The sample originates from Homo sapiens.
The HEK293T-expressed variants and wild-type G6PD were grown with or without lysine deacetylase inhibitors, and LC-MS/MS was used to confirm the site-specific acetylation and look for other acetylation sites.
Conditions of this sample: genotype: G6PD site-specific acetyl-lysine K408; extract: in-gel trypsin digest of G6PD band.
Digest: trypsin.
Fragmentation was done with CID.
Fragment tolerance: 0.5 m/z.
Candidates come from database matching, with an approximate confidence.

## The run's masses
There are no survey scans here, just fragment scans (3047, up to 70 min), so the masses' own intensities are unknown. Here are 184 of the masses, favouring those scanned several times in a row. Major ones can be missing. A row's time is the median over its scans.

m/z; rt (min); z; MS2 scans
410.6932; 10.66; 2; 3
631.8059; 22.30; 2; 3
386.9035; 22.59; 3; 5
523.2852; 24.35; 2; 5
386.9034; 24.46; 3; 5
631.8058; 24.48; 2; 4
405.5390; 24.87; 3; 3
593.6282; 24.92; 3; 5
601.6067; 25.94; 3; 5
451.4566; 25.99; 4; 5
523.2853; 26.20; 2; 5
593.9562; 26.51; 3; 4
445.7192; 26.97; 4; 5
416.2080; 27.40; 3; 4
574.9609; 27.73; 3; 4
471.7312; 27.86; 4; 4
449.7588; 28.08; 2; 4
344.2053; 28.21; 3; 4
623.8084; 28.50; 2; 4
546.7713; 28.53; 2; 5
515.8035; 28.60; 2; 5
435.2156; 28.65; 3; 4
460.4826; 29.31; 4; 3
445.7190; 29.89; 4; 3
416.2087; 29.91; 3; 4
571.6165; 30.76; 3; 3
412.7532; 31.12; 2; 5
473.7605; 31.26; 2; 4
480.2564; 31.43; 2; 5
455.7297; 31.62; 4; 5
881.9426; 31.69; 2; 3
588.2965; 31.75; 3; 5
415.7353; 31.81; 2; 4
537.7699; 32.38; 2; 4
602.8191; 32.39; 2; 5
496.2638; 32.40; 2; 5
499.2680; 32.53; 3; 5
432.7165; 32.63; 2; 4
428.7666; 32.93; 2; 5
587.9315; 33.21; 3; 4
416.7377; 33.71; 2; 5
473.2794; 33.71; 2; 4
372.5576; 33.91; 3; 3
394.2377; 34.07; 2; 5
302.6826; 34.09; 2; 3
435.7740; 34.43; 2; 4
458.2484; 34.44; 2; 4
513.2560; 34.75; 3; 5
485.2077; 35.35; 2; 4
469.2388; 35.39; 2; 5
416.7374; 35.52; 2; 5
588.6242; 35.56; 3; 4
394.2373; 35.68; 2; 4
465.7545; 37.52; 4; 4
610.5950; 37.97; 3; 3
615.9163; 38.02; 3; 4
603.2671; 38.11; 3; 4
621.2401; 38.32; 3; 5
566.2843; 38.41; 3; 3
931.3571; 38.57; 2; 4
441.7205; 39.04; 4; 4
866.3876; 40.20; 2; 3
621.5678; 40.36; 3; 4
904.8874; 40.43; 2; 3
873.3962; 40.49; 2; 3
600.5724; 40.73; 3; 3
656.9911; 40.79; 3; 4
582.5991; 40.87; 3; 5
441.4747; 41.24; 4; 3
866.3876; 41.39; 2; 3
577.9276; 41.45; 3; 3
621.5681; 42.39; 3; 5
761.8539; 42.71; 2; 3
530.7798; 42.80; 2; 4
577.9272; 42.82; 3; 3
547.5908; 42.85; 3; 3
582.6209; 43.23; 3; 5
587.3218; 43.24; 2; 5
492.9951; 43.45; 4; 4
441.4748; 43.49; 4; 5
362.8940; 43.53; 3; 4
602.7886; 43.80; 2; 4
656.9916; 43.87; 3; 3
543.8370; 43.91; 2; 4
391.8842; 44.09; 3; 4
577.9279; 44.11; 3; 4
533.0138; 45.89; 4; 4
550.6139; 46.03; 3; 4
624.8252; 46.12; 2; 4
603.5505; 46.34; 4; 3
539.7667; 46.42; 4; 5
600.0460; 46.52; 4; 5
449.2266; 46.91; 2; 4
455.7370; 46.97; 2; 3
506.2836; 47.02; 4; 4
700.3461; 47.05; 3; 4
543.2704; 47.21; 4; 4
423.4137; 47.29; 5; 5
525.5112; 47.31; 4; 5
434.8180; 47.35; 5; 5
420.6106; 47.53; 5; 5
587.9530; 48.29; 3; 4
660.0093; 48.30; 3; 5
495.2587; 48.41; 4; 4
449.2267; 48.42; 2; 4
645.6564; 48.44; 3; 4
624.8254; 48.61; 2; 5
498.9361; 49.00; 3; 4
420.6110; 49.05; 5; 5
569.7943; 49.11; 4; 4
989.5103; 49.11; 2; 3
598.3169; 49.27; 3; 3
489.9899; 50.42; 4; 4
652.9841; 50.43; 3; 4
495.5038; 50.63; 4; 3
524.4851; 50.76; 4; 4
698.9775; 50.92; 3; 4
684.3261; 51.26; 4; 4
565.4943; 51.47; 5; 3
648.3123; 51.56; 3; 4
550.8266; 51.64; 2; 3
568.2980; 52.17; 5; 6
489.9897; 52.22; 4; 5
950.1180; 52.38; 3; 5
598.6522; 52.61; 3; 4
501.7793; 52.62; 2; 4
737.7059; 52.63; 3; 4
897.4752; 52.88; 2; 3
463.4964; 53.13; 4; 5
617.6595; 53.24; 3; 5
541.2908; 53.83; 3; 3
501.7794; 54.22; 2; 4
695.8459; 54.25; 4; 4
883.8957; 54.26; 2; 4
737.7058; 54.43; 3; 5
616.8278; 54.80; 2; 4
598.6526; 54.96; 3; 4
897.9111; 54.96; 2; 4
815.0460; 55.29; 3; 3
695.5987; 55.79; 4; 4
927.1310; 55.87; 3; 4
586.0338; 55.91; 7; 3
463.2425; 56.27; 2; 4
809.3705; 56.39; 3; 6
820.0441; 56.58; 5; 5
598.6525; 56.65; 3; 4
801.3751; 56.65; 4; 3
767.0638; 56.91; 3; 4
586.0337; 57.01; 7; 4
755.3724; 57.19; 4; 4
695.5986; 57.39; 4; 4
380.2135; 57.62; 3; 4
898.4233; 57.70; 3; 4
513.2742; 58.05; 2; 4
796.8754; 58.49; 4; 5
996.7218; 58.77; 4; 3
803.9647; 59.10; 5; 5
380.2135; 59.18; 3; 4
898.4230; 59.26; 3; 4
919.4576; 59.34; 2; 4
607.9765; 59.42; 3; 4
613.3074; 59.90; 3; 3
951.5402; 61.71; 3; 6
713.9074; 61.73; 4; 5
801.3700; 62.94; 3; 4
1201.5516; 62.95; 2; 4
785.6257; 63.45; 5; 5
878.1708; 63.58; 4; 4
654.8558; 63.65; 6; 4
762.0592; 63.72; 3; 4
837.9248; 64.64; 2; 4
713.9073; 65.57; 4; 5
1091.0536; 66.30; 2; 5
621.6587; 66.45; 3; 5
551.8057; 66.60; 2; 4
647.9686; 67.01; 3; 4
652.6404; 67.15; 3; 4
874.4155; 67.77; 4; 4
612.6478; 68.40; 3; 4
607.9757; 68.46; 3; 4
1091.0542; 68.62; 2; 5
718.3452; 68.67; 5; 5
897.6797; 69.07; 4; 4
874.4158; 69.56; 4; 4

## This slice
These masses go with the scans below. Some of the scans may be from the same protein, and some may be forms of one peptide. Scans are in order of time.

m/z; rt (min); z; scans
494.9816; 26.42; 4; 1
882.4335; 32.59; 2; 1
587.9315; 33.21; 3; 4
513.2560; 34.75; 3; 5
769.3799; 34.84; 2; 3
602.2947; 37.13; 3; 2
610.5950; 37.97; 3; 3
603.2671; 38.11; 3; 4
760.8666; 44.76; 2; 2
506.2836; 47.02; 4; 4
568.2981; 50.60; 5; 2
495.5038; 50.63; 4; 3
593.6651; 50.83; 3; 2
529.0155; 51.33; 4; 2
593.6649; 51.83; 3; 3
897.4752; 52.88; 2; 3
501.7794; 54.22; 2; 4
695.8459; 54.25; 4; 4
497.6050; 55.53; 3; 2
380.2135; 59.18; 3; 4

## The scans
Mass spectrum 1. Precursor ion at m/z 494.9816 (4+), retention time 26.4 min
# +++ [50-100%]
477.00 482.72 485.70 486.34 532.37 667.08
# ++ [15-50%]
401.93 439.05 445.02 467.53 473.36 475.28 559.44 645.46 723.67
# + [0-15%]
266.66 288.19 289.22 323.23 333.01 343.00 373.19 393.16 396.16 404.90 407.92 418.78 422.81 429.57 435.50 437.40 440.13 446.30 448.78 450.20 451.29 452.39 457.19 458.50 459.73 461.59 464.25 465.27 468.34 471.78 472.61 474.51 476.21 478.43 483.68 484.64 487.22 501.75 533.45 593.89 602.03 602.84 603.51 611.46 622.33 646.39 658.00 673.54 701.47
Top candidate: TKNIHESC[Carbamidomethyl]M[Oxidation]SQIGWNR
Estimated confidence: 99%
Protein: Glucose-6-phosphate 1-dehydrogenase (G6PD, P11413)
Annotated peaks:
mz,ion
667.08,b(11)(2+)
532.37,y(4)
482.72,b(12)(3+)
485.70,b(8)(2+)
445.02,b(11)(3+)
645.46,y(5)
559.44,b(9)(2+)
475.28,y(3)
723.67,b(12)(2+) or b(6)
658.00,b(11)-H2O(2+)
646.39,y(5) isotope
602.84,b(10)(2+)
533.45,y(4) isotope

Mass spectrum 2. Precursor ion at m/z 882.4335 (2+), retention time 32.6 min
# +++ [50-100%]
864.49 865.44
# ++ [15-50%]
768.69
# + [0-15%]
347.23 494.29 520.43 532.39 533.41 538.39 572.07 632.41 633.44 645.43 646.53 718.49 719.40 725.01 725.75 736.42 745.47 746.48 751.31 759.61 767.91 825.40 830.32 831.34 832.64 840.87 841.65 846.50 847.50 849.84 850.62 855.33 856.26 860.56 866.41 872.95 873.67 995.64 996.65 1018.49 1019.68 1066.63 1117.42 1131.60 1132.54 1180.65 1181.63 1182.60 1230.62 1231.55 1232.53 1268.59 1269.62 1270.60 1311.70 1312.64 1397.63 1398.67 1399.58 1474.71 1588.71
Top candidate: LN[Deamidated]SHMNALHLGSQANR
Estimated confidence: 35%
Also possible: LNSHMNALHLGSQANR via the M+1 peak, 15%; LNSHMN[Deamidated]ALHLGSQANR, 10%; none of these, 40%
Protein: Glucose-6-phosphate 1-dehydrogenase (G6PD, P11413), if the peptide is right
Annotated peaks for the leading candidate:
mz,ion
865.44,b(8)-NH3 or y(8)-NH3
864.49,b(8)-H2O
768.69,y(14)(2+)
632.41,y(6)
745.47,y(7)
759.61,y(14)-H2O(2+)
1180.65,y(11)
1181.63,y(11) isotope
873.67,precursor-H2O(2+)
995.64,y(9)
725.01,y(13)(2+)
1311.70,y(12)
633.44,y(6) isotope
746.48,y(7) isotope
996.65,y(9) isotope
1312.64,y(12) isotope

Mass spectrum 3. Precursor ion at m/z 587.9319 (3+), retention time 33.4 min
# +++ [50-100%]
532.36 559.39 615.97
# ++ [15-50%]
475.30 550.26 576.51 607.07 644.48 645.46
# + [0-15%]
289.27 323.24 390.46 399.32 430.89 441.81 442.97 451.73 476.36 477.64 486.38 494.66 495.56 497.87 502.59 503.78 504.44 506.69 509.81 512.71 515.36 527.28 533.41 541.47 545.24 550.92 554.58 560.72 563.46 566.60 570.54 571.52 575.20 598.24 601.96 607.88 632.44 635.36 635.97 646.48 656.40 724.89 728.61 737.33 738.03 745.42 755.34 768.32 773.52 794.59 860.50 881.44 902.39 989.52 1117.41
Against scan 1, the neutral mass is about 215.12 Da lighter. The peaks in common include that scan's y(3), y(4) and y(5). Shifted by that mass, divided by the ion's charge: scan 1's b(9)(2+) to 451.73 (b(7)(2+) here), b(11)(2+) to 559.39 (b(9)(2+) here).
Top candidate: NIHESC[Propionamide]M[Oxidation]SQIGWNR
Estimated confidence: 70%
Also possible: none of these, 30%
Protein: Glucose-6-phosphate 1-dehydrogenase (G6PD, P11413), if the peptide is right
Annotated peaks:
mz,ion
615.97,b(10)(2+)
532.36,y(4)
559.39,b(9)(2+)
645.46,y(5)
607.07,b(10)-H2O(2+)
550.26,y(13)(3+) or b(9)-H2O(2+)
644.48,b(11)(2+)
475.30,y(3)
533.41,y(4) isotope
737.33,b(6)-H2O or b(12)(2+)
768.32,y(12)(2+)
646.48,y(5) isotope
495.56,b(8)(2+) or y(8)-H2O(2+)
451.73,b(7)(2+)
794.59,b(13)(2+)
860.50,y(7)
1117.41,b(9)
289.27,y(2)
773.52,y(6)
902.39,b(7)
504.44,y(8)(2+)
755.34,b(6)
430.89,y(7)(2+)

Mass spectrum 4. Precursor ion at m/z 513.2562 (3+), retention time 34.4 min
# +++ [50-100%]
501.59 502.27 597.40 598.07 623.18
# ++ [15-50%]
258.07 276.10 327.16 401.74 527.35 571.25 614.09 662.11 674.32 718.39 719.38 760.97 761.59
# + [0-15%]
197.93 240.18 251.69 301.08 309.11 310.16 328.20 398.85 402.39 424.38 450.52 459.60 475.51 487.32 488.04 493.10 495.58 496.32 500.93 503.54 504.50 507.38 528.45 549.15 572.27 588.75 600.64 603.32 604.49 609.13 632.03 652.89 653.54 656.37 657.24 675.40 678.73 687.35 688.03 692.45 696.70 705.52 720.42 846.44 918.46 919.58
Top candidate: QSEPFFKATPEEK
Estimated confidence: 99%
Protein: Glucose-6-phosphate 1-dehydrogenase (G6PD, P11413)
Annotated peaks:
mz,ion
597.40,y(10)(2+)
502.27,y(4)
276.10,y(2)
674.32,y(6)
258.07,y(2)-H2O
327.16,b(3)-H2O
401.74,y(7)(2+)
571.25,b(5)-H2O
662.11,y(11)(2+)
507.38,precursor-H2O(3+)
603.32,y(5)
398.85,y(10)(3+)
549.15,y(9)(2+)
475.51,y(8)(2+)
632.03,b(11)(2+)
675.40,y(6) isotope
705.52,y(12)(2+)
251.69,y(4)(2+)
846.44,b(7)-H2O
604.49,y(5) isotope

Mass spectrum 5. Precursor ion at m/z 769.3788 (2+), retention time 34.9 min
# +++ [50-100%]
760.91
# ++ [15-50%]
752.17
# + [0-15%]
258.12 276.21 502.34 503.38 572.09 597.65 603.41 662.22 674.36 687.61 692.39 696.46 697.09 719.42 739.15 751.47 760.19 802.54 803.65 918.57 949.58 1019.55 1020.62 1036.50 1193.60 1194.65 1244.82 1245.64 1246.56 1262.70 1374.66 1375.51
Same neutral mass as scan 4, in a different charge state. Recurring here: that scan's y(2), y(4), y(5), y(6) and y(10)(2+).
Top candidate: QSEPFFKATPEEK
Estimated confidence: 99%
Protein: Glucose-6-phosphate 1-dehydrogenase (G6PD, P11413)
Annotated peaks:
mz,ion
597.65,y(10)(2+)
502.34,y(4)
1193.60,y(10)
1245.64,b(11)-NH3
674.36,y(6)
603.41,y(5)
276.21,y(2)
1246.56,b(11)-NH3 isotope
1194.65,y(10) isotope
1019.55,b(9)-NH3
1020.62,b(9)-NH3 isotope
1262.70,b(11)
503.38,y(4) isotope

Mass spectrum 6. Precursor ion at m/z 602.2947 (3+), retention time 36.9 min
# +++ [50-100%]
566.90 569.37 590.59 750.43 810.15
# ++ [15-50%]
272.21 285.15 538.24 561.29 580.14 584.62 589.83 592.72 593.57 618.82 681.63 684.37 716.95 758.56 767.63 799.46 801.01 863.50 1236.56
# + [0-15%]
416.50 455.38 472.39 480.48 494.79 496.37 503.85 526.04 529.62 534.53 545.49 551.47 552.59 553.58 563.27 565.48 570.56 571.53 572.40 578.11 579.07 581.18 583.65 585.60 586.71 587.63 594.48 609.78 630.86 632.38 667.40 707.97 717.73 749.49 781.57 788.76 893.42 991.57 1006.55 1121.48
Top candidate: GEGEATKGYLDDPTVPR
Estimated confidence: 99%
Protein: Glucose-6-phosphate 1-dehydrogenase (G6PD, P11413)
Annotated peaks:
mz,ion
810.15,y(15)(2+)
569.37,y(5)
566.90,y(10)(2+)
716.95,y(13)(2+)
799.46,y(7)
618.82,b(12)(2+)
285.15,y(5)(2+)
801.01,y(15)-H2O(2+)
561.29,b(11)(2+)
767.63,b(15)(2+)
758.56,b(15)-H2O(2+)
684.37,y(6)
681.63,y(12)(2+)
538.24,y(9)(2+)
272.21,y(2)
1236.56,b(12)
503.85,b(10)(2+)
472.39,y(4)
570.56,y(5) isotope
583.65,y(16)(3+)
707.97,y(13)-H2O(2+)
781.57,y(14)(2+)
494.79,b(10)-H2O(2+)
630.86,y(11)(2+)
1121.48,b(11)
893.42,b(9)
609.78,b(12)-H2O(2+)
1006.55,b(10)

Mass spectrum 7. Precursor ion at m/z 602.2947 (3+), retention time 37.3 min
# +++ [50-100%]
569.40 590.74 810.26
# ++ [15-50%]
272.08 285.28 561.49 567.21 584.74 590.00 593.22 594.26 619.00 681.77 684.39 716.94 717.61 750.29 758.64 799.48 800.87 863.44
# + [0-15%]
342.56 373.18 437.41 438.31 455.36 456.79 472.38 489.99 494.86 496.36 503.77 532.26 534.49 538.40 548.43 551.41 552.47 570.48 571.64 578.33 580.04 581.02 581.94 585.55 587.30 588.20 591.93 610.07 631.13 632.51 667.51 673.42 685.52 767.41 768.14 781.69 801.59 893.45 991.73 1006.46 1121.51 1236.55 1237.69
The same precursor as scan 6 and at about the same time. The peaks in common include that scan's y(7), y(9)(2+), y(10)(2+), y(11)(2+), y(12)(2+), y(13)(2+), y(14)(2+) and y(15)(2+).
Top candidate: GEGEATKGYLDDPTVPR
Estimated confidence: 99%
Protein: Glucose-6-phosphate 1-dehydrogenase (G6PD, P11413)
Annotated peaks:
mz,ion
810.26,y(15)(2+)
569.40,y(5)
285.28,y(5)(2+)
619.00,b(12)(2+)
716.94,y(13)(2+)
799.48,y(7)
561.49,b(11)(2+)
567.21,y(10)(2+)
681.77,y(12)(2+)
272.08,y(2)
684.39,y(6)
1236.55,b(12)
570.48,y(5) isotope
472.38,y(4)
767.41,b(15)(2+)
538.40,y(9)(2+)
893.45,b(9)
503.77,b(10)(2+)
781.69,y(14)(2+)
1237.69,b(12) isotope
551.41,y(5)-H2O
456.79,y(8)(2+)
631.13,y(11)(2+)
494.86,b(10)-H2O(2+)
373.18,b(4)
1121.51,b(11)
685.52,y(6) isotope
673.42,b(7)
1006.46,b(10)

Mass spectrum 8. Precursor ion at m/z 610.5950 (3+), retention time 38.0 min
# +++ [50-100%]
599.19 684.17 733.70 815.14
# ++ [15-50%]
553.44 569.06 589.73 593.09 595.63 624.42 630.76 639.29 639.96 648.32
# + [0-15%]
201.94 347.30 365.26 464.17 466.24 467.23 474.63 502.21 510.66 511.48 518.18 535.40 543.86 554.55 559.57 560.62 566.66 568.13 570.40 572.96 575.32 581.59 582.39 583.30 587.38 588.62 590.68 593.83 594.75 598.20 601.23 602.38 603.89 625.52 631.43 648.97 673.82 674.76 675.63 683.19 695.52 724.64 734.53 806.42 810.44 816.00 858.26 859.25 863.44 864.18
Top candidate: NSYVAGQYDDAASYQR + a sodium ion in place of a proton (+21.982 Da) (site open)
Estimated confidence: 90%
Protein: Glucose-6-phosphate 1-dehydrogenase (G6PD, P11413)
Annotated peaks:
mz,ion
815.14,y(14)(2+)
684.17,y(12)(2+)
733.70,y(13)(2+)
553.44,y(4)
639.29,b(12)(2+) or y(11)-H2O(2+)
624.42,y(5)
648.32,y(11)(2+)
466.24,y(3)
365.26,b(3)
510.66,b(9)(2+)
683.19,b(13)(2+)
695.52,y(6)
559.57,b(10)-H2O(2+)
603.89,b(11)(2+)
810.44,y(7)
554.55,y(4) isotope
625.52,y(5) isotope
575.32,b(6)-NH3
464.17,b(4)
467.23,y(3) isotope
347.30,b(3)-H2O

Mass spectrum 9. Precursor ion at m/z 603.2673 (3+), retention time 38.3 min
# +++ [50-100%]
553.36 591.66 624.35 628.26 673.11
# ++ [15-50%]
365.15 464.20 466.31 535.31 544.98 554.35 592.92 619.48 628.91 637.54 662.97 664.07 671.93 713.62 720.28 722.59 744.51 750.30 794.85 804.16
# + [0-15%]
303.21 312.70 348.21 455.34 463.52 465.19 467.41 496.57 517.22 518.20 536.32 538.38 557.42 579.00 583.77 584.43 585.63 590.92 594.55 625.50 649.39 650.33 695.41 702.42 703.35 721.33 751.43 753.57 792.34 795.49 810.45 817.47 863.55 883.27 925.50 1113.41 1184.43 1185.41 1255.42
Against scan 8, the neutral mass is about 21.98 Da lighter. The peaks in common include scan 8's b(3), b(4), y(3), y(4), y(5), y(6) and y(7). Moved by the same mass, divided by the ion's charge: scan 8's b(11)(2+) to 592.92, b(13)(2+) to 671.93, y(11)(2+) to 637.54, y(12)(2+) to 673.11, y(13)(2+) to 722.59.
Top candidate: NSYVAGQYDDAASYQR
Estimated confidence: 99%
Protein: Glucose-6-phosphate 1-dehydrogenase (G6PD, P11413)
Annotated peaks:
mz,ion
553.36,y(4)
624.35,y(5)
628.26,b(12)(2+)
673.11,y(12)(2+)
466.31,y(3)
722.59,y(13)(2+)
592.92,b(11)(2+)
804.16,y(14)(2+)
671.93,b(13)(2+)
535.31,b(5)
464.20,b(4)
637.54,y(11)(2+)
365.15,b(3)
544.98,y(9)(2+)
720.28,b(7)
744.51,b(14)-H2O(2+)
794.85,y(14)-H2O(2+)
619.48,b(12)-H2O(2+)
554.35,y(4) isotope
662.97,b(13)-H2O(2+)
303.21,y(2)
721.33,b(7) isotope
1113.41,b(10)
1184.43,b(11)
583.77,b(11)-H2O(2+)
557.42,b(10)(2+)
810.45,y(7)
695.41,y(6)
625.50,y(5) isotope
463.52,y(8)(2+)
925.50,y(8)
817.47,b(15)(2+)
465.19,b(4) isotope
792.34,y(7)-H2O
703.35,b(7)-NH3
702.42,b(7)-H2O
753.57,b(14)(2+)
518.20,b(5)-NH3
517.22,b(5)-H2O
467.41,y(3) isotope
312.70,y(5)(2+)
1185.41,b(11) isotope

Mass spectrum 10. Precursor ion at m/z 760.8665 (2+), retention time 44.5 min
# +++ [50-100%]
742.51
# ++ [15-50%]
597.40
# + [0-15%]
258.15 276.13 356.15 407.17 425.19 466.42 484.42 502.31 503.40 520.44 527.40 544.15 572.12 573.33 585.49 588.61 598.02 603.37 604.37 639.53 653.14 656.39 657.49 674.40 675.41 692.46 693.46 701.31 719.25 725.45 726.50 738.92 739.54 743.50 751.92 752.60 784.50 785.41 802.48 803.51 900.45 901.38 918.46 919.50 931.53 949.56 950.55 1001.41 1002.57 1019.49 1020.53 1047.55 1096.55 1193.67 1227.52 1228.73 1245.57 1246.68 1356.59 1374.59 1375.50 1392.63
Against scan 5, the neutral mass is about 17.02 Da lighter. Recurring here: that scan's y(2), y(4), y(5), y(6) and y(10)(2+). Moved by the same mass: scan 5's b(11) to 1245.57.
Top candidate: [Gln->pyro-Glu]-QSEPFFKATPEEK
Estimated confidence: 99%
Protein: Glucose-6-phosphate 1-dehydrogenase (G6PD, P11413)
Annotated peaks:
mz,ion
597.40,y(10)(2+)
674.40,y(6)
502.31,y(4)
751.92,precursor-H2O(2+)
802.48,y(7)
949.56,y(8)
918.46,b(8)
572.12,b(5)
1245.57,b(11)
603.37,y(5)
1019.49,b(9)
656.39,y(6)-H2O
276.13,y(2)
701.31,b(6)-H2O
719.25,b(6)
803.51,y(7) isotope
258.15,y(2)-H2O
544.15,a(5)
425.19,b(4)
900.45,b(8)-H2O
1227.52,b(11)-H2O
1001.41,b(9)-H2O
1374.59,b(12)
950.55,y(8) isotope
1020.53,b(9) isotope
1246.68,b(11) isotope
919.50,b(8) isotope
675.41,y(6) isotope
1375.50,b(12) isotope
604.37,y(5) isotope
503.40,y(4) isotope

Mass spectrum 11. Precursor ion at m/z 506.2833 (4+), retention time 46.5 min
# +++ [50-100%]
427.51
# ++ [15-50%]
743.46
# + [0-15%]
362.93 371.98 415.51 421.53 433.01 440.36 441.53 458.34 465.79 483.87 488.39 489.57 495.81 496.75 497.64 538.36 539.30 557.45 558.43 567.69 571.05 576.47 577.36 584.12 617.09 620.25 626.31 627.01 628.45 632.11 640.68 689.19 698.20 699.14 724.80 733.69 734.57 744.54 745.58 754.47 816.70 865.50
Top candidate: SRLTVADIRKQSEPFFK
Estimated confidence: 99%
Protein: Glucose-6-phosphate 1-dehydrogenase (G6PD, P11413)
Annotated peaks:
mz,ion
427.51,y(10)(3+)
743.46,b(7)
698.20,y(11)(2+)
421.53,y(10)-H2O(3+)
733.69,y(12)(2+)
489.57,y(12)(3+)
744.54,b(7) isotope
640.68,y(10)(2+)
538.36,y(4)
557.45,b(5)
458.34,b(4)
571.05,b(10)(2+)
539.30,y(4) isotope
558.43,b(5) isotope

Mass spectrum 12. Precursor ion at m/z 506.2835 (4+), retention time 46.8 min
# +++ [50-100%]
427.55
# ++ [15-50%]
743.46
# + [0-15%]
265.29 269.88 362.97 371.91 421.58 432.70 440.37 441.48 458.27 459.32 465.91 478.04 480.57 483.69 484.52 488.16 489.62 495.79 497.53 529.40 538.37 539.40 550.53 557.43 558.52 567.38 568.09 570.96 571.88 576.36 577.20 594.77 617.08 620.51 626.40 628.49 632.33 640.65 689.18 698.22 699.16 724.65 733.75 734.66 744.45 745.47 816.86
The same precursor as scan 11 and at about the same time. Shared peaks include that scan's b(5), b(7), y(4), y(10)(2+), y(10)(3+), y(11)(2+), y(12)(2+) and y(12)(3+).
Top candidate: SRLTVADIRKQSEPFFK
Estimated confidence: 99%
Protein: Glucose-6-phosphate 1-dehydrogenase (G6PD, P11413)
Annotated peaks:
mz,ion
427.55,y(10)(3+)
743.46,b(7)
698.22,y(11)(2+)
489.62,y(12)(3+)
421.58,y(10)-H2O(3+)
733.75,y(12)(2+)
744.45,b(7) isotope
538.37,y(4)
640.65,y(10)(2+)
557.43,b(5)
458.27,b(4)
558.52,b(5) isotope
459.32,b(4) isotope

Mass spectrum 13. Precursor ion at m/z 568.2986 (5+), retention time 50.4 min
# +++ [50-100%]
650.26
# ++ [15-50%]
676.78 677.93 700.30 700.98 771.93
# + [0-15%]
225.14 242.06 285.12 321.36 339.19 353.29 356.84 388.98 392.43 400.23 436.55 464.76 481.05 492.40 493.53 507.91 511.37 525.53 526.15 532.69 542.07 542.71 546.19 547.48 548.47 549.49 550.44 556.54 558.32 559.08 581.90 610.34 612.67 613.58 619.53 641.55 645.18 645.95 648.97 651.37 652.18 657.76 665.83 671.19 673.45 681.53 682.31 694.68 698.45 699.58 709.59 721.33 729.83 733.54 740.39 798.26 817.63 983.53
Top candidate: LQFHDVAGDIFHQQC[Carbamidomethyl]KRNE[Methyl]LVIR
Estimated confidence: 50%
Also possible: LQFHDVAGDIFHQQC[Carbamidomethyl]K[Methyl]RNELVIR, 20%; LQFHDVAGDIFHQQC[Carbamidomethyl]KR[Methyl]NELVIR, 15%; none of these, 15%
Localization is not certain.
Protein: Glucose-6-phosphate 1-dehydrogenase (G6PD, P11413)
Annotated peaks for the leading candidate:
mz,ion
676.78,y(16)(3+)
700.30,y(17)(3+)
733.54,y(18)(3+)
641.55,b(5)
242.06,b(2)

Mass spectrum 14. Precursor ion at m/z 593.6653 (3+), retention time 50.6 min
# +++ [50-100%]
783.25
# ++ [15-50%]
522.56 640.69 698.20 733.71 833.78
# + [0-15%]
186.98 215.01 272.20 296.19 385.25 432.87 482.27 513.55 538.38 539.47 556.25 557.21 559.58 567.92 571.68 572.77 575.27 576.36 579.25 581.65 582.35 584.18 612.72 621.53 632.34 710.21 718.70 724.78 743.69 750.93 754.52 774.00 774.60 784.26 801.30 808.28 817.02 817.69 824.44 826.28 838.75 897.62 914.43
Compared with scan 11, the neutral mass is about 243.13 Da lighter. The peaks in common include scan 11's y(4), y(10)(2+), y(11)(2+) and y(12)(2+). Moved by the same mass: that scan's b(4) to 215.01 (b(2) here).
Top candidate: LTVADIRKQSEPFFK
Estimated confidence: 99%
Protein: Glucose-6-phosphate 1-dehydrogenase (G6PD, P11413)
Annotated peaks:
mz,ion
783.25,y(13)(2+)
733.71,y(12)(2+)
640.69,y(10)(2+)
522.56,y(13)(3+)
698.20,y(11)(2+)
833.78,y(14)(2+)
556.25,y(14)(3+)
538.38,y(4)
584.18,y(9)(2+)
621.53,b(11)(2+)
817.02,b(14)(2+)
482.27,b(5)-H2O
774.00,y(13)-H2O(2+)
215.01,b(2)
539.47,y(4) isotope

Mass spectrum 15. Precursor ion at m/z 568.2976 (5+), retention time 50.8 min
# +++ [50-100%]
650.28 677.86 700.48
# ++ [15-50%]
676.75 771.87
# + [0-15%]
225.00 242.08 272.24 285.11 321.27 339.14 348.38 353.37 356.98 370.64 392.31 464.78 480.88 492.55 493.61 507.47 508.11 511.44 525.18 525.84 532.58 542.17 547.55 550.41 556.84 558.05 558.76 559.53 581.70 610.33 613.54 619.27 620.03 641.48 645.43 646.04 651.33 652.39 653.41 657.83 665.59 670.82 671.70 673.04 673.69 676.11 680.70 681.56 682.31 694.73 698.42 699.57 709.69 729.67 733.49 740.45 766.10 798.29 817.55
Top candidate: LQFHDVAGDIFHQQC[Carbamidomethyl]KRNE[Methyl]LVIR
Estimated confidence: 50%
Also possible: LQFHDVAGDIFHQQC[Carbamidomethyl]K[Methyl]RNELVIR, 15%; LQFHDVAGDIFHQQC[Carbamidomethyl]KR[Methyl]NELVIR, 15%; none of these, 20%
Localization is not certain.
Protein: Glucose-6-phosphate 1-dehydrogenase (G6PD, P11413), if the peptide is right
Annotated peaks for the leading candidate:
mz,ion
700.48,y(17)(3+)
676.75,y(16)(3+)
771.87,y(19)(3+)
619.27,y(14)(3+)
733.49,y(18)(3+)
641.48,b(5)
729.67,y(11)(2+)

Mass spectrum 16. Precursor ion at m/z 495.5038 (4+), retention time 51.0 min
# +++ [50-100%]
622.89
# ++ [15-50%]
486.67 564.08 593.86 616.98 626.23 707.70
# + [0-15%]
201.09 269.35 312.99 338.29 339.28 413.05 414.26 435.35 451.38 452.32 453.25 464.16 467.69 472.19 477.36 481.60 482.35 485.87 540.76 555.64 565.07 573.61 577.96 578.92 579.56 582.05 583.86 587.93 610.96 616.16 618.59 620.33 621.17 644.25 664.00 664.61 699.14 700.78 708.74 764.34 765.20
Top candidate: LSN[Deamidated]HISSLFREDQIYR
Estimated confidence: 80%
Also possible: LSNHISSLFREDQ[Deamidated]IYR, 5%; none of these, 15%
Localization is not certain.
Protein: Glucose-6-phosphate 1-dehydrogenase (G6PD, P11413)
Annotated peaks for the leading candidate:
mz,ion
622.89,y(15)(3+)
616.98,y(15)-H2O(3+)
593.86,y(14)(3+)
707.70,y(11)(2+)
564.08,y(8)(2+)
587.93,y(14)-H2O(3+)
620.33,y(9)(2+)
764.34,y(12)(2+)
664.00,y(10)(2+)
578.92,b(10)(2+)
338.29,y(2)

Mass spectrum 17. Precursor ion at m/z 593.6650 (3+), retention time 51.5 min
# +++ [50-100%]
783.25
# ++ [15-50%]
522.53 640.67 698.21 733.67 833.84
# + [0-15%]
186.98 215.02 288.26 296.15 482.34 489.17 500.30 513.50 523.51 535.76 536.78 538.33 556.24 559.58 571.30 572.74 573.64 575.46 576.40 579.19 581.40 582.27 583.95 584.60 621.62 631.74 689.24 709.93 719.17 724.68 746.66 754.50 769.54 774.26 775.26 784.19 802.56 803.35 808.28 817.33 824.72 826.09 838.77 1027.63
Same precursor as scan 14. The peaks in common include that scan's y(9)(2+), y(10)(2+), y(11)(2+), y(12)(2+), y(13)(2+), y(13)(3+), y(14)(2+) and y(14)(3+).
Top candidate: LTVADIRKQSEPFFK
Estimated confidence: 99%
Protein: Glucose-6-phosphate 1-dehydrogenase (G6PD, P11413)
Annotated peaks:
mz,ion
783.25,y(13)(2+)
733.67,y(12)(2+)
640.67,y(10)(2+)
522.53,y(13)(3+)
833.84,y(14)(2+)
698.21,y(11)(2+)
556.24,y(14)(3+)
817.33,b(14)(2+)
538.33,y(4)
583.95,y(9)(2+)
482.34,b(5)-H2O
215.02,b(2)

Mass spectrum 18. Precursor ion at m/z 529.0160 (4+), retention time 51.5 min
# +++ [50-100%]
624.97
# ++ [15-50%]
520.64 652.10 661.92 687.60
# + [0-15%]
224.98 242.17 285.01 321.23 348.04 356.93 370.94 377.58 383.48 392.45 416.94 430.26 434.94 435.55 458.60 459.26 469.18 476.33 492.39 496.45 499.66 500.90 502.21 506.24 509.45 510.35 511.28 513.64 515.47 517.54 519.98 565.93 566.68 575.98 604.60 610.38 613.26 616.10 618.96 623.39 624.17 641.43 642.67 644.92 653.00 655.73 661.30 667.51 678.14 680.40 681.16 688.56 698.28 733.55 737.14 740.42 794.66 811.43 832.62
Top candidate: LQFHDVAGDIFHQQC[Carbamidomethyl]K[Methyl]R
Estimated confidence: 80%
Also possible: LQFHDVAGDIFHQQC[Carbamidomethyl]KR[Methyl], 5%; none of these, 15%
Localization is not certain.
Protein: Glucose-6-phosphate 1-dehydrogenase (G6PD, P11413)
Annotated peaks for the leading candidate:
mz,ion
624.97,y(15)(3+)
652.10,y(10)(2+)
687.60,y(11)(2+)
509.45,y(7)(2+)
794.66,y(13)(2+)
667.51,y(16)(3+)
624.17,b(5)-NH3
565.93,y(8)(2+)
740.42,b(6)
242.17,b(2)
641.43,b(5)

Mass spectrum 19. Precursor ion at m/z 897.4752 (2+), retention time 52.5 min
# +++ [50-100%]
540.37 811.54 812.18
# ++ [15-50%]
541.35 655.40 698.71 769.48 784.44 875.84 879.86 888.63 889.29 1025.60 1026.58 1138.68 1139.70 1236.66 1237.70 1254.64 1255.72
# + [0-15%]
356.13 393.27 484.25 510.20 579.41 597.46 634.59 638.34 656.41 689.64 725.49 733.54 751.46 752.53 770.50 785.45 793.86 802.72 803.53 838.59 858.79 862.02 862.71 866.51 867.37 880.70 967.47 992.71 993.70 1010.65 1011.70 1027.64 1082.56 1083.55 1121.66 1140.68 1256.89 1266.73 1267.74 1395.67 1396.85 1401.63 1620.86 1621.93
Top candidate: ATPEEKLKLEDFFAR
Estimated confidence: 99%
Protein: Glucose-6-phosphate 1-dehydrogenase (G6PD, P11413)
Annotated peaks:
mz,ion
540.37,y(4)
811.54,y(13)(2+)
888.63,precursor-H2O(2+)
1254.64,b(11)
1025.60,y(8)
1236.66,b(11)-H2O
1138.68,y(9)
541.35,y(4) isotope
889.29,precursor-NH3(2+)
1139.70,b(10)
655.40,y(5)
784.44,y(6)
1255.72,b(11) isotope
769.48,b(7)
698.71,y(11)(2+)
1026.58,y(8) isotope
751.46,b(7)-H2O
1266.73,y(10)
802.72,y(13)-H2O(2+)
656.41,b(6)
785.45,y(6) isotope
992.71,b(9)-H2O
1267.74,y(10) isotope
1010.65,b(9)
510.20,b(5)-H2O
770.50,b(7) isotope
1011.70,b(9) isotope
1140.68,b(10) isotope
862.02,y(14)(2+)
393.27,y(3)

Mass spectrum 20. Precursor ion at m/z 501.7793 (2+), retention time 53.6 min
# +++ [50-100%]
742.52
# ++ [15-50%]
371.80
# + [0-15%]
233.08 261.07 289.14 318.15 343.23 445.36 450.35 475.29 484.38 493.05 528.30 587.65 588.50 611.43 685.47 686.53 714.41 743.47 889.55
Top candidate: IFGPIWNR
Estimated confidence: 99%
Protein: Glucose-6-phosphate 1-dehydrogenase (G6PD, P11413)
Annotated peaks:
mz,ion
742.52,y(6)
371.80,y(6)(2+)
261.07,b(2)
685.47,y(5)
233.08,a(2)
743.47,y(6) isotope
445.36,y(7)(2+)
475.29,y(3)
889.55,y(7)
493.05,precursor-H2O(2+)
318.15,b(3)
588.50,y(4)
343.23,y(5)(2+)
686.53,y(5) isotope
528.30,b(5)
289.14,y(2)
714.41,b(6)

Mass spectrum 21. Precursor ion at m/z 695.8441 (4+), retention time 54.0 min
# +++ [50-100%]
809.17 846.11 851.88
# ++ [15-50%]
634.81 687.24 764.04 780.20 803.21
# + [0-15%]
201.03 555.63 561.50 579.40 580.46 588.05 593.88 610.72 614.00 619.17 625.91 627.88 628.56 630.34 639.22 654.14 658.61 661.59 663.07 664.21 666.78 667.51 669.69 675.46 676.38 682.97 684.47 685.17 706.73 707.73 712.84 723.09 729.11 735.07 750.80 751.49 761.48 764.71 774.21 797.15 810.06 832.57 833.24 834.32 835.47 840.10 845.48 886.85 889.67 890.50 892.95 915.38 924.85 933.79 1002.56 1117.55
Top candidate: DLQSSDRLSN[Deamidated]HISSLFREDQIYR
Estimated confidence: 80%
Also possible: DLQ[Deamidated]SSDRLSNHISSLFREDQIYR, 10%; none of these, 10%
Localization is not certain.
Protein: Glucose-6-phosphate 1-dehydrogenase (G6PD, P11413)
Annotated peaks for the leading candidate:
mz,ion
809.17,y(20)(3+)
851.88,y(21)(3+)
764.04,y(12)(2+)
555.63,y(13)(3+)
707.73,y(11)(2+)
627.88,b(11)(2+)
832.57,y(13)(2+)
579.40,y(4)
684.47,b(12)(2+)
676.38,y(5)-H2O
933.79,y(15)(2+)
1117.55,b(10)
1002.56,b(9)
915.38,b(8)
201.03,a(2)
580.46,y(4) isotope

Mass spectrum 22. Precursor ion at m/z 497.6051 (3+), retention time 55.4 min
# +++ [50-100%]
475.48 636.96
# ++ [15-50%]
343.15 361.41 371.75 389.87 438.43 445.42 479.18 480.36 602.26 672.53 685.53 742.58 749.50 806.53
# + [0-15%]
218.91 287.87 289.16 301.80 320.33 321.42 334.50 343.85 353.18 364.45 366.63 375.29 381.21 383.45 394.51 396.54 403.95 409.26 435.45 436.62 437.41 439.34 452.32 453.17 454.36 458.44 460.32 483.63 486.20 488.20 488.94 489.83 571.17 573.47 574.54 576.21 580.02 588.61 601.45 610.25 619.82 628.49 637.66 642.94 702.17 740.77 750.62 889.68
Compared with scan 20, the neutral mass is about 488.25 Da heavier. Recurring here: scan 20's y(2), y(3), y(4), y(5), y(6), y(6)(2+), y(7) and y(7)(2+). Shifted by that mass: scan 20's b(2) to 749.50 (b(6) here), b(3) to 806.53 (b(7) here).
Top candidate: FANRIFGPIWNR
Estimated confidence: 99%
Protein: Glucose-6-phosphate 1-dehydrogenase (G6PD, P11413)
Annotated peaks:
mz,ion
636.96,y(10)(2+)
475.48,y(3)
371.75,y(6)(2+)
742.58,y(6)
749.50,b(6)
806.53,b(7)
685.53,y(5)
672.53,y(11)(2+)
602.26,b(10)(2+) or b(5)
445.42,y(7)(2+)
452.32,b(8)(2+)
588.61,y(4)
889.68,y(7)
375.29,b(6)(2+)
580.02,y(9)(2+)
750.62,b(6) isotope
289.16,y(2)
403.95,b(7)(2+)
458.44,y(3)-NH3

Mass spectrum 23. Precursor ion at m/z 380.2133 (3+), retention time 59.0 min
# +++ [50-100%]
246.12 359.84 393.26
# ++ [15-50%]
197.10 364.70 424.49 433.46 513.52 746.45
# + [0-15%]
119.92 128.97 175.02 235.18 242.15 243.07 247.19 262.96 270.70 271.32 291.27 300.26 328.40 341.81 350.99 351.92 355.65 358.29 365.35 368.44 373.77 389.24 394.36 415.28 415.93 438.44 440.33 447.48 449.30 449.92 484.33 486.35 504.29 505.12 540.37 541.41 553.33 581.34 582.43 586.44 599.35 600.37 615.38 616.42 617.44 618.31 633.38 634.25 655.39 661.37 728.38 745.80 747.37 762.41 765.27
Against scan 19, the neutral mass is about 655.32 Da lighter. The peaks in common include scan 19's y(3), y(4) and y(5). Shifted by that mass: that scan's b(10) to 484.33 (b(4) here), b(11) to 599.35 (b(5) here).
Top candidate: LKLEDFFAR
Estimated confidence: 99%
Protein: Glucose-6-phosphate 1-dehydrogenase (G6PD, P11413)
Annotated peaks:
mz,ion
393.26,y(3)
246.12,y(2)
513.52,y(8)(2+)
197.10,y(3)(2+)
364.70,b(6)-H2O(2+)
746.45,b(6)
599.35,b(5)
394.36,y(3) isotope
270.70,y(4)(2+)
300.26,b(5)(2+)
447.48,b(7)(2+)
449.30,y(7)(2+)
540.37,y(4)
747.37,b(6) isotope
581.34,b(5)-H2O
484.33,b(4)
600.37,b(5) isotope
655.39,y(5)
242.15,b(2)
728.38,b(6)-H2O
328.40,y(5)(2+)
373.77,b(6)(2+)
541.41,y(4) isotope
582.43,b(5)-H2O isotope

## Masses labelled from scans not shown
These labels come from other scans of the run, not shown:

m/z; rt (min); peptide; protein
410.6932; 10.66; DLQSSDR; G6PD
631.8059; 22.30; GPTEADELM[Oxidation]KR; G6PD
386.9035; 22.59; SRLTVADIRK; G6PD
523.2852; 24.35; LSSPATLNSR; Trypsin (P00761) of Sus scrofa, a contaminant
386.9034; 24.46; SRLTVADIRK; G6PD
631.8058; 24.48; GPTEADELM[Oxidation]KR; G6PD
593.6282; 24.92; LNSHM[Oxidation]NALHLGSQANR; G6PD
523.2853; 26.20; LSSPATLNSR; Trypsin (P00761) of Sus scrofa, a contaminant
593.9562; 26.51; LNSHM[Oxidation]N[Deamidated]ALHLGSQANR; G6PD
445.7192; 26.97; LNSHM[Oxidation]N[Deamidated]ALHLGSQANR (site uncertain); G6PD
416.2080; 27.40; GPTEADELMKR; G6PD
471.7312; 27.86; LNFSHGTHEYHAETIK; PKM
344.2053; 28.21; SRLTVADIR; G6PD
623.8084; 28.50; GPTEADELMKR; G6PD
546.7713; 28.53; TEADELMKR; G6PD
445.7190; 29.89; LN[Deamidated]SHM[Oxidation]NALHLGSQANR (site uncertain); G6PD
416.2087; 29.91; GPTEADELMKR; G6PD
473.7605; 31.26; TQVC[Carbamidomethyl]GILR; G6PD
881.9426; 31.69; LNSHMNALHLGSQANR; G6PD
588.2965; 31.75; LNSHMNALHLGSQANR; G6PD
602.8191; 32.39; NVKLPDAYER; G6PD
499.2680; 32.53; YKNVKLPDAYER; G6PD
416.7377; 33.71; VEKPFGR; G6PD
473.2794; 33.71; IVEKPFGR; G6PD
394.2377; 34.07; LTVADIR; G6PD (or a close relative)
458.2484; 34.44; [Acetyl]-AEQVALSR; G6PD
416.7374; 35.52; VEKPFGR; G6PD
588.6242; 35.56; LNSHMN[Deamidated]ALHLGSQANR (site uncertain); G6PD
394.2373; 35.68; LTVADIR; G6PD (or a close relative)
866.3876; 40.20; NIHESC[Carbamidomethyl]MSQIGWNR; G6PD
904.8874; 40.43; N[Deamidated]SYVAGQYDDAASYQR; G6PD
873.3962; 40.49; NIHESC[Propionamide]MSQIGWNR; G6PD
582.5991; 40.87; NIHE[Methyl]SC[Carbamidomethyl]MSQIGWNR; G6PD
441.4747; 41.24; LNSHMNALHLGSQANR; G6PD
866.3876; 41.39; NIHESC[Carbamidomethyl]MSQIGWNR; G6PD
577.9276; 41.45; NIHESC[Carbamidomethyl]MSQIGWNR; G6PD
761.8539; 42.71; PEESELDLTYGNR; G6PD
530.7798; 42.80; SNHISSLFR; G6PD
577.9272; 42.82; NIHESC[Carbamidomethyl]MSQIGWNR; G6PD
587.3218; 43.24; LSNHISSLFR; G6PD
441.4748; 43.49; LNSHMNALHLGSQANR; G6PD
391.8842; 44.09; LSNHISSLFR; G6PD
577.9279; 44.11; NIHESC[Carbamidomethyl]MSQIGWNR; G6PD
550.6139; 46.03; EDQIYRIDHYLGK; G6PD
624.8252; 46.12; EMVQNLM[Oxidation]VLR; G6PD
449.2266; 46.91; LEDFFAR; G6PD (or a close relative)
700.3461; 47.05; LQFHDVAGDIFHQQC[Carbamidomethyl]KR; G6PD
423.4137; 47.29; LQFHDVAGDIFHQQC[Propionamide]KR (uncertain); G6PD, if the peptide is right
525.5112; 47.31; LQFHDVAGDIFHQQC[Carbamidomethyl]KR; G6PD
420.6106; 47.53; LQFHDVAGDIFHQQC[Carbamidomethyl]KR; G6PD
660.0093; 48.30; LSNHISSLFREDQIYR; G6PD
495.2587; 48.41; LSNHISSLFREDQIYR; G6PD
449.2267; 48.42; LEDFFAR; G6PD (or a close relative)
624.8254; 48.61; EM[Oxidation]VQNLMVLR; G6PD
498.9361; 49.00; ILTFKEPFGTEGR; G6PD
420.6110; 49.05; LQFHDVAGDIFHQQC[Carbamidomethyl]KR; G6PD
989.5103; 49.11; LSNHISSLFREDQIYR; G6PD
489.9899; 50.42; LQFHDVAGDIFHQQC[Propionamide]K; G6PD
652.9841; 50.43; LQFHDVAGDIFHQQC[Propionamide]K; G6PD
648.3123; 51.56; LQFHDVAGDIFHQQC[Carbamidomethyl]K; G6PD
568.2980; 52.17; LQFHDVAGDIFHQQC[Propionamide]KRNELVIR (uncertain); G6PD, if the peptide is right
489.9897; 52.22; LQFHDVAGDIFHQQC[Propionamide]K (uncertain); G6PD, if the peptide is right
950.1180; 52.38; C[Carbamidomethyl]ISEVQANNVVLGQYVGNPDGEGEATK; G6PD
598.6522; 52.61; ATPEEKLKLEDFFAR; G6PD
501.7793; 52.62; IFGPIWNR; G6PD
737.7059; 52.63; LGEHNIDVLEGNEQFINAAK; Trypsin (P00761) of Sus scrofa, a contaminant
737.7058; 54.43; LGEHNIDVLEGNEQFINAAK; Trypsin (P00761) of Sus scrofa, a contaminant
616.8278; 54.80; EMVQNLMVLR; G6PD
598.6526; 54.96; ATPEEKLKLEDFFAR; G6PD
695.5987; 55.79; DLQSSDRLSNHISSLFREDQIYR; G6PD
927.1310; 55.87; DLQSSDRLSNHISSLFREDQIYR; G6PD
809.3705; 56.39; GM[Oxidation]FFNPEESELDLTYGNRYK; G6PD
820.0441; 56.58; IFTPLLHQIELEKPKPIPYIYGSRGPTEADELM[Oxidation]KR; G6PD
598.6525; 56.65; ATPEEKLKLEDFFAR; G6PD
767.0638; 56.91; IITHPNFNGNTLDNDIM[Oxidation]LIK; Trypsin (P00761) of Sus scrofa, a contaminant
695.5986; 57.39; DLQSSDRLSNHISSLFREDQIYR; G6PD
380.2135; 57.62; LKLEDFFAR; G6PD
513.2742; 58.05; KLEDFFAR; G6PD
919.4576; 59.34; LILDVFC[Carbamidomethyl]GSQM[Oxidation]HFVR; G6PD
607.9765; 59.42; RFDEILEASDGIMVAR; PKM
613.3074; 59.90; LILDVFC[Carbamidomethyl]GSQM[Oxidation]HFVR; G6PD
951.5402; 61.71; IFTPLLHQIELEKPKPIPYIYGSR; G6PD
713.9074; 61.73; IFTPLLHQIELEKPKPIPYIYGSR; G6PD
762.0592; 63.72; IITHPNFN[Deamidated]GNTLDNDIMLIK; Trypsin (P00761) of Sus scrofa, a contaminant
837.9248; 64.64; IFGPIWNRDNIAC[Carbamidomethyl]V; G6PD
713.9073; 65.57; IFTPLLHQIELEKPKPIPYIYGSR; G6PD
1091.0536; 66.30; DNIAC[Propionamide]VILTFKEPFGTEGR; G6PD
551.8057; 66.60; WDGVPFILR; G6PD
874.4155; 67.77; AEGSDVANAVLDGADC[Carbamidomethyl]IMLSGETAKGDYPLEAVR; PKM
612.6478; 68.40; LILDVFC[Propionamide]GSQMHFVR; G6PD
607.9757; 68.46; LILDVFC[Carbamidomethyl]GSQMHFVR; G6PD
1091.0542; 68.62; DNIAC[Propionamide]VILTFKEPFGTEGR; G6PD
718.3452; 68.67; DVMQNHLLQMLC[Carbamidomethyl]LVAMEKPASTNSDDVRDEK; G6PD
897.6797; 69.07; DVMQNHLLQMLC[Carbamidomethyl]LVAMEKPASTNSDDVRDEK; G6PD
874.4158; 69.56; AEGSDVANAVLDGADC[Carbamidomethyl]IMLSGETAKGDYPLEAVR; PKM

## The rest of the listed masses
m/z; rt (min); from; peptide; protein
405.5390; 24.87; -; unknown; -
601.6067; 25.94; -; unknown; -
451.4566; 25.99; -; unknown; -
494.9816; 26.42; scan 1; TKNIHESC[Carbamidomethyl]M[Oxidation]SQIGWNR; G6PD
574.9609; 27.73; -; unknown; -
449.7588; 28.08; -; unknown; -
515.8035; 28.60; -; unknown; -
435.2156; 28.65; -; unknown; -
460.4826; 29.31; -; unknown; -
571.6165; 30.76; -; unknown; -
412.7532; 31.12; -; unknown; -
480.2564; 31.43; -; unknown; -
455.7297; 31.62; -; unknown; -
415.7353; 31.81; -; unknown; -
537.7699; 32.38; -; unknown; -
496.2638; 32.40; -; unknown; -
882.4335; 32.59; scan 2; LN[Deamidated]SHMNALHLGSQANR (only a guess); G6PD, if the peptide is right
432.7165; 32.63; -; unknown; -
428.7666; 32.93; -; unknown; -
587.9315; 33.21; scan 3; NIHESC[Propionamide]M[Oxidation]SQIGWNR (uncertain); G6PD, if the peptide is right
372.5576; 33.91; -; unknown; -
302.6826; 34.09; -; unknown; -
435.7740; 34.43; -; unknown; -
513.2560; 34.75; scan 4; QSEPFFKATPEEK; G6PD
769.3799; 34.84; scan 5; QSEPFFKATPEEK; G6PD
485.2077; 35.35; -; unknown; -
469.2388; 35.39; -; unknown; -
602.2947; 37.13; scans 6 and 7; GEGEATKGYLDDPTVPR; G6PD
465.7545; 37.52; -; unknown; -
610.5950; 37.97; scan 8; NSYVAGQYDDAASYQR + a sodium ion in place of a proton (+21.982 Da) (site open); G6PD
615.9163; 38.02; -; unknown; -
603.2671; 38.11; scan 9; NSYVAGQYDDAASYQR; G6PD
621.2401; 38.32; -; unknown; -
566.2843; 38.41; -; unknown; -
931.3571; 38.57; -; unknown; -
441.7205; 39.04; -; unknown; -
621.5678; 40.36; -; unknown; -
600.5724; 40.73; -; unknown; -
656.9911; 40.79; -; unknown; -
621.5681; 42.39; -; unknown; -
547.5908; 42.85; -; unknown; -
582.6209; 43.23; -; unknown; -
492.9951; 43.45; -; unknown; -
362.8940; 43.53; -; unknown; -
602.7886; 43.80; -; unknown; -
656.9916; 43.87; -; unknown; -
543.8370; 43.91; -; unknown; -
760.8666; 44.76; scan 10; [Gln->pyro-Glu]-QSEPFFKATPEEK; G6PD
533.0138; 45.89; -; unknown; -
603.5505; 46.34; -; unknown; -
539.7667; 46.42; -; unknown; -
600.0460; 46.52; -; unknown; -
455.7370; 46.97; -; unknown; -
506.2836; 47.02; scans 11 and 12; SRLTVADIRKQSEPFFK; G6PD
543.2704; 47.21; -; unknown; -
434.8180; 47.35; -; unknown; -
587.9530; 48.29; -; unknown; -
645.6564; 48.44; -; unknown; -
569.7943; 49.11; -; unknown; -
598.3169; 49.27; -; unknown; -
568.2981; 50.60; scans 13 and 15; LQFHDVAGDIFHQQC[Carbamidomethyl]KRNE[Methyl]LVIR (site uncertain); G6PD
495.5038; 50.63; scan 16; LSN[Deamidated]HISSLFREDQIYR (site uncertain); G6PD
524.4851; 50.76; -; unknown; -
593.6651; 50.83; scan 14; LTVADIRKQSEPFFK; G6PD
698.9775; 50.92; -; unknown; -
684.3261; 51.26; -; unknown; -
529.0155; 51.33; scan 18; LQFHDVAGDIFHQQC[Carbamidomethyl]K[Methyl]R (site uncertain); G6PD
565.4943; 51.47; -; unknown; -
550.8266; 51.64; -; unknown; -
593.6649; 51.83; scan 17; LTVADIRKQSEPFFK; G6PD
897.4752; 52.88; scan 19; ATPEEKLKLEDFFAR; G6PD
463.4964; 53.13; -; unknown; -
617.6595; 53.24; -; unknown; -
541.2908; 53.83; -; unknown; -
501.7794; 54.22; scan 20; IFGPIWNR; G6PD
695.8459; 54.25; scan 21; DLQSSDRLSN[Deamidated]HISSLFREDQIYR (site uncertain); G6PD
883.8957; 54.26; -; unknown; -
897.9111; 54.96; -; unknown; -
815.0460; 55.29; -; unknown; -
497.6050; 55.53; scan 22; FANRIFGPIWNR; G6PD
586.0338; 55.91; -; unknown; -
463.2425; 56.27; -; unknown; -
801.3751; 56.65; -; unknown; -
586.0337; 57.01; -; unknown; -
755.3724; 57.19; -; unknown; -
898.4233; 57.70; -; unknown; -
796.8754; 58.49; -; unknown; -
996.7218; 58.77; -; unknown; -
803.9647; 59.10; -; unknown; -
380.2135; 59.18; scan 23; LKLEDFFAR; G6PD
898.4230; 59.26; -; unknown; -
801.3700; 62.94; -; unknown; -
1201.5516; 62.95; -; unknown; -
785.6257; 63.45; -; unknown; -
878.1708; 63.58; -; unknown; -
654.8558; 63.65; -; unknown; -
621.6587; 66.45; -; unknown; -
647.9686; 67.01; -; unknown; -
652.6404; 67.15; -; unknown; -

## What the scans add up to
- Scans 1, 4, 5, 6, 7, 8, 9, 10, 11, 12, 13, 14, 16, 17, 18, 19, 20, 21, 22 and 23: 14 peptides of Glucose-6-phosphate 1-dehydrogenase (G6PD, P11413). These scans cover residues 73-120, 151-166, 176-198, 216-227, 314-330 and 371-393 of its 515 residues. Scans 2, 3 and 15 may belong here too.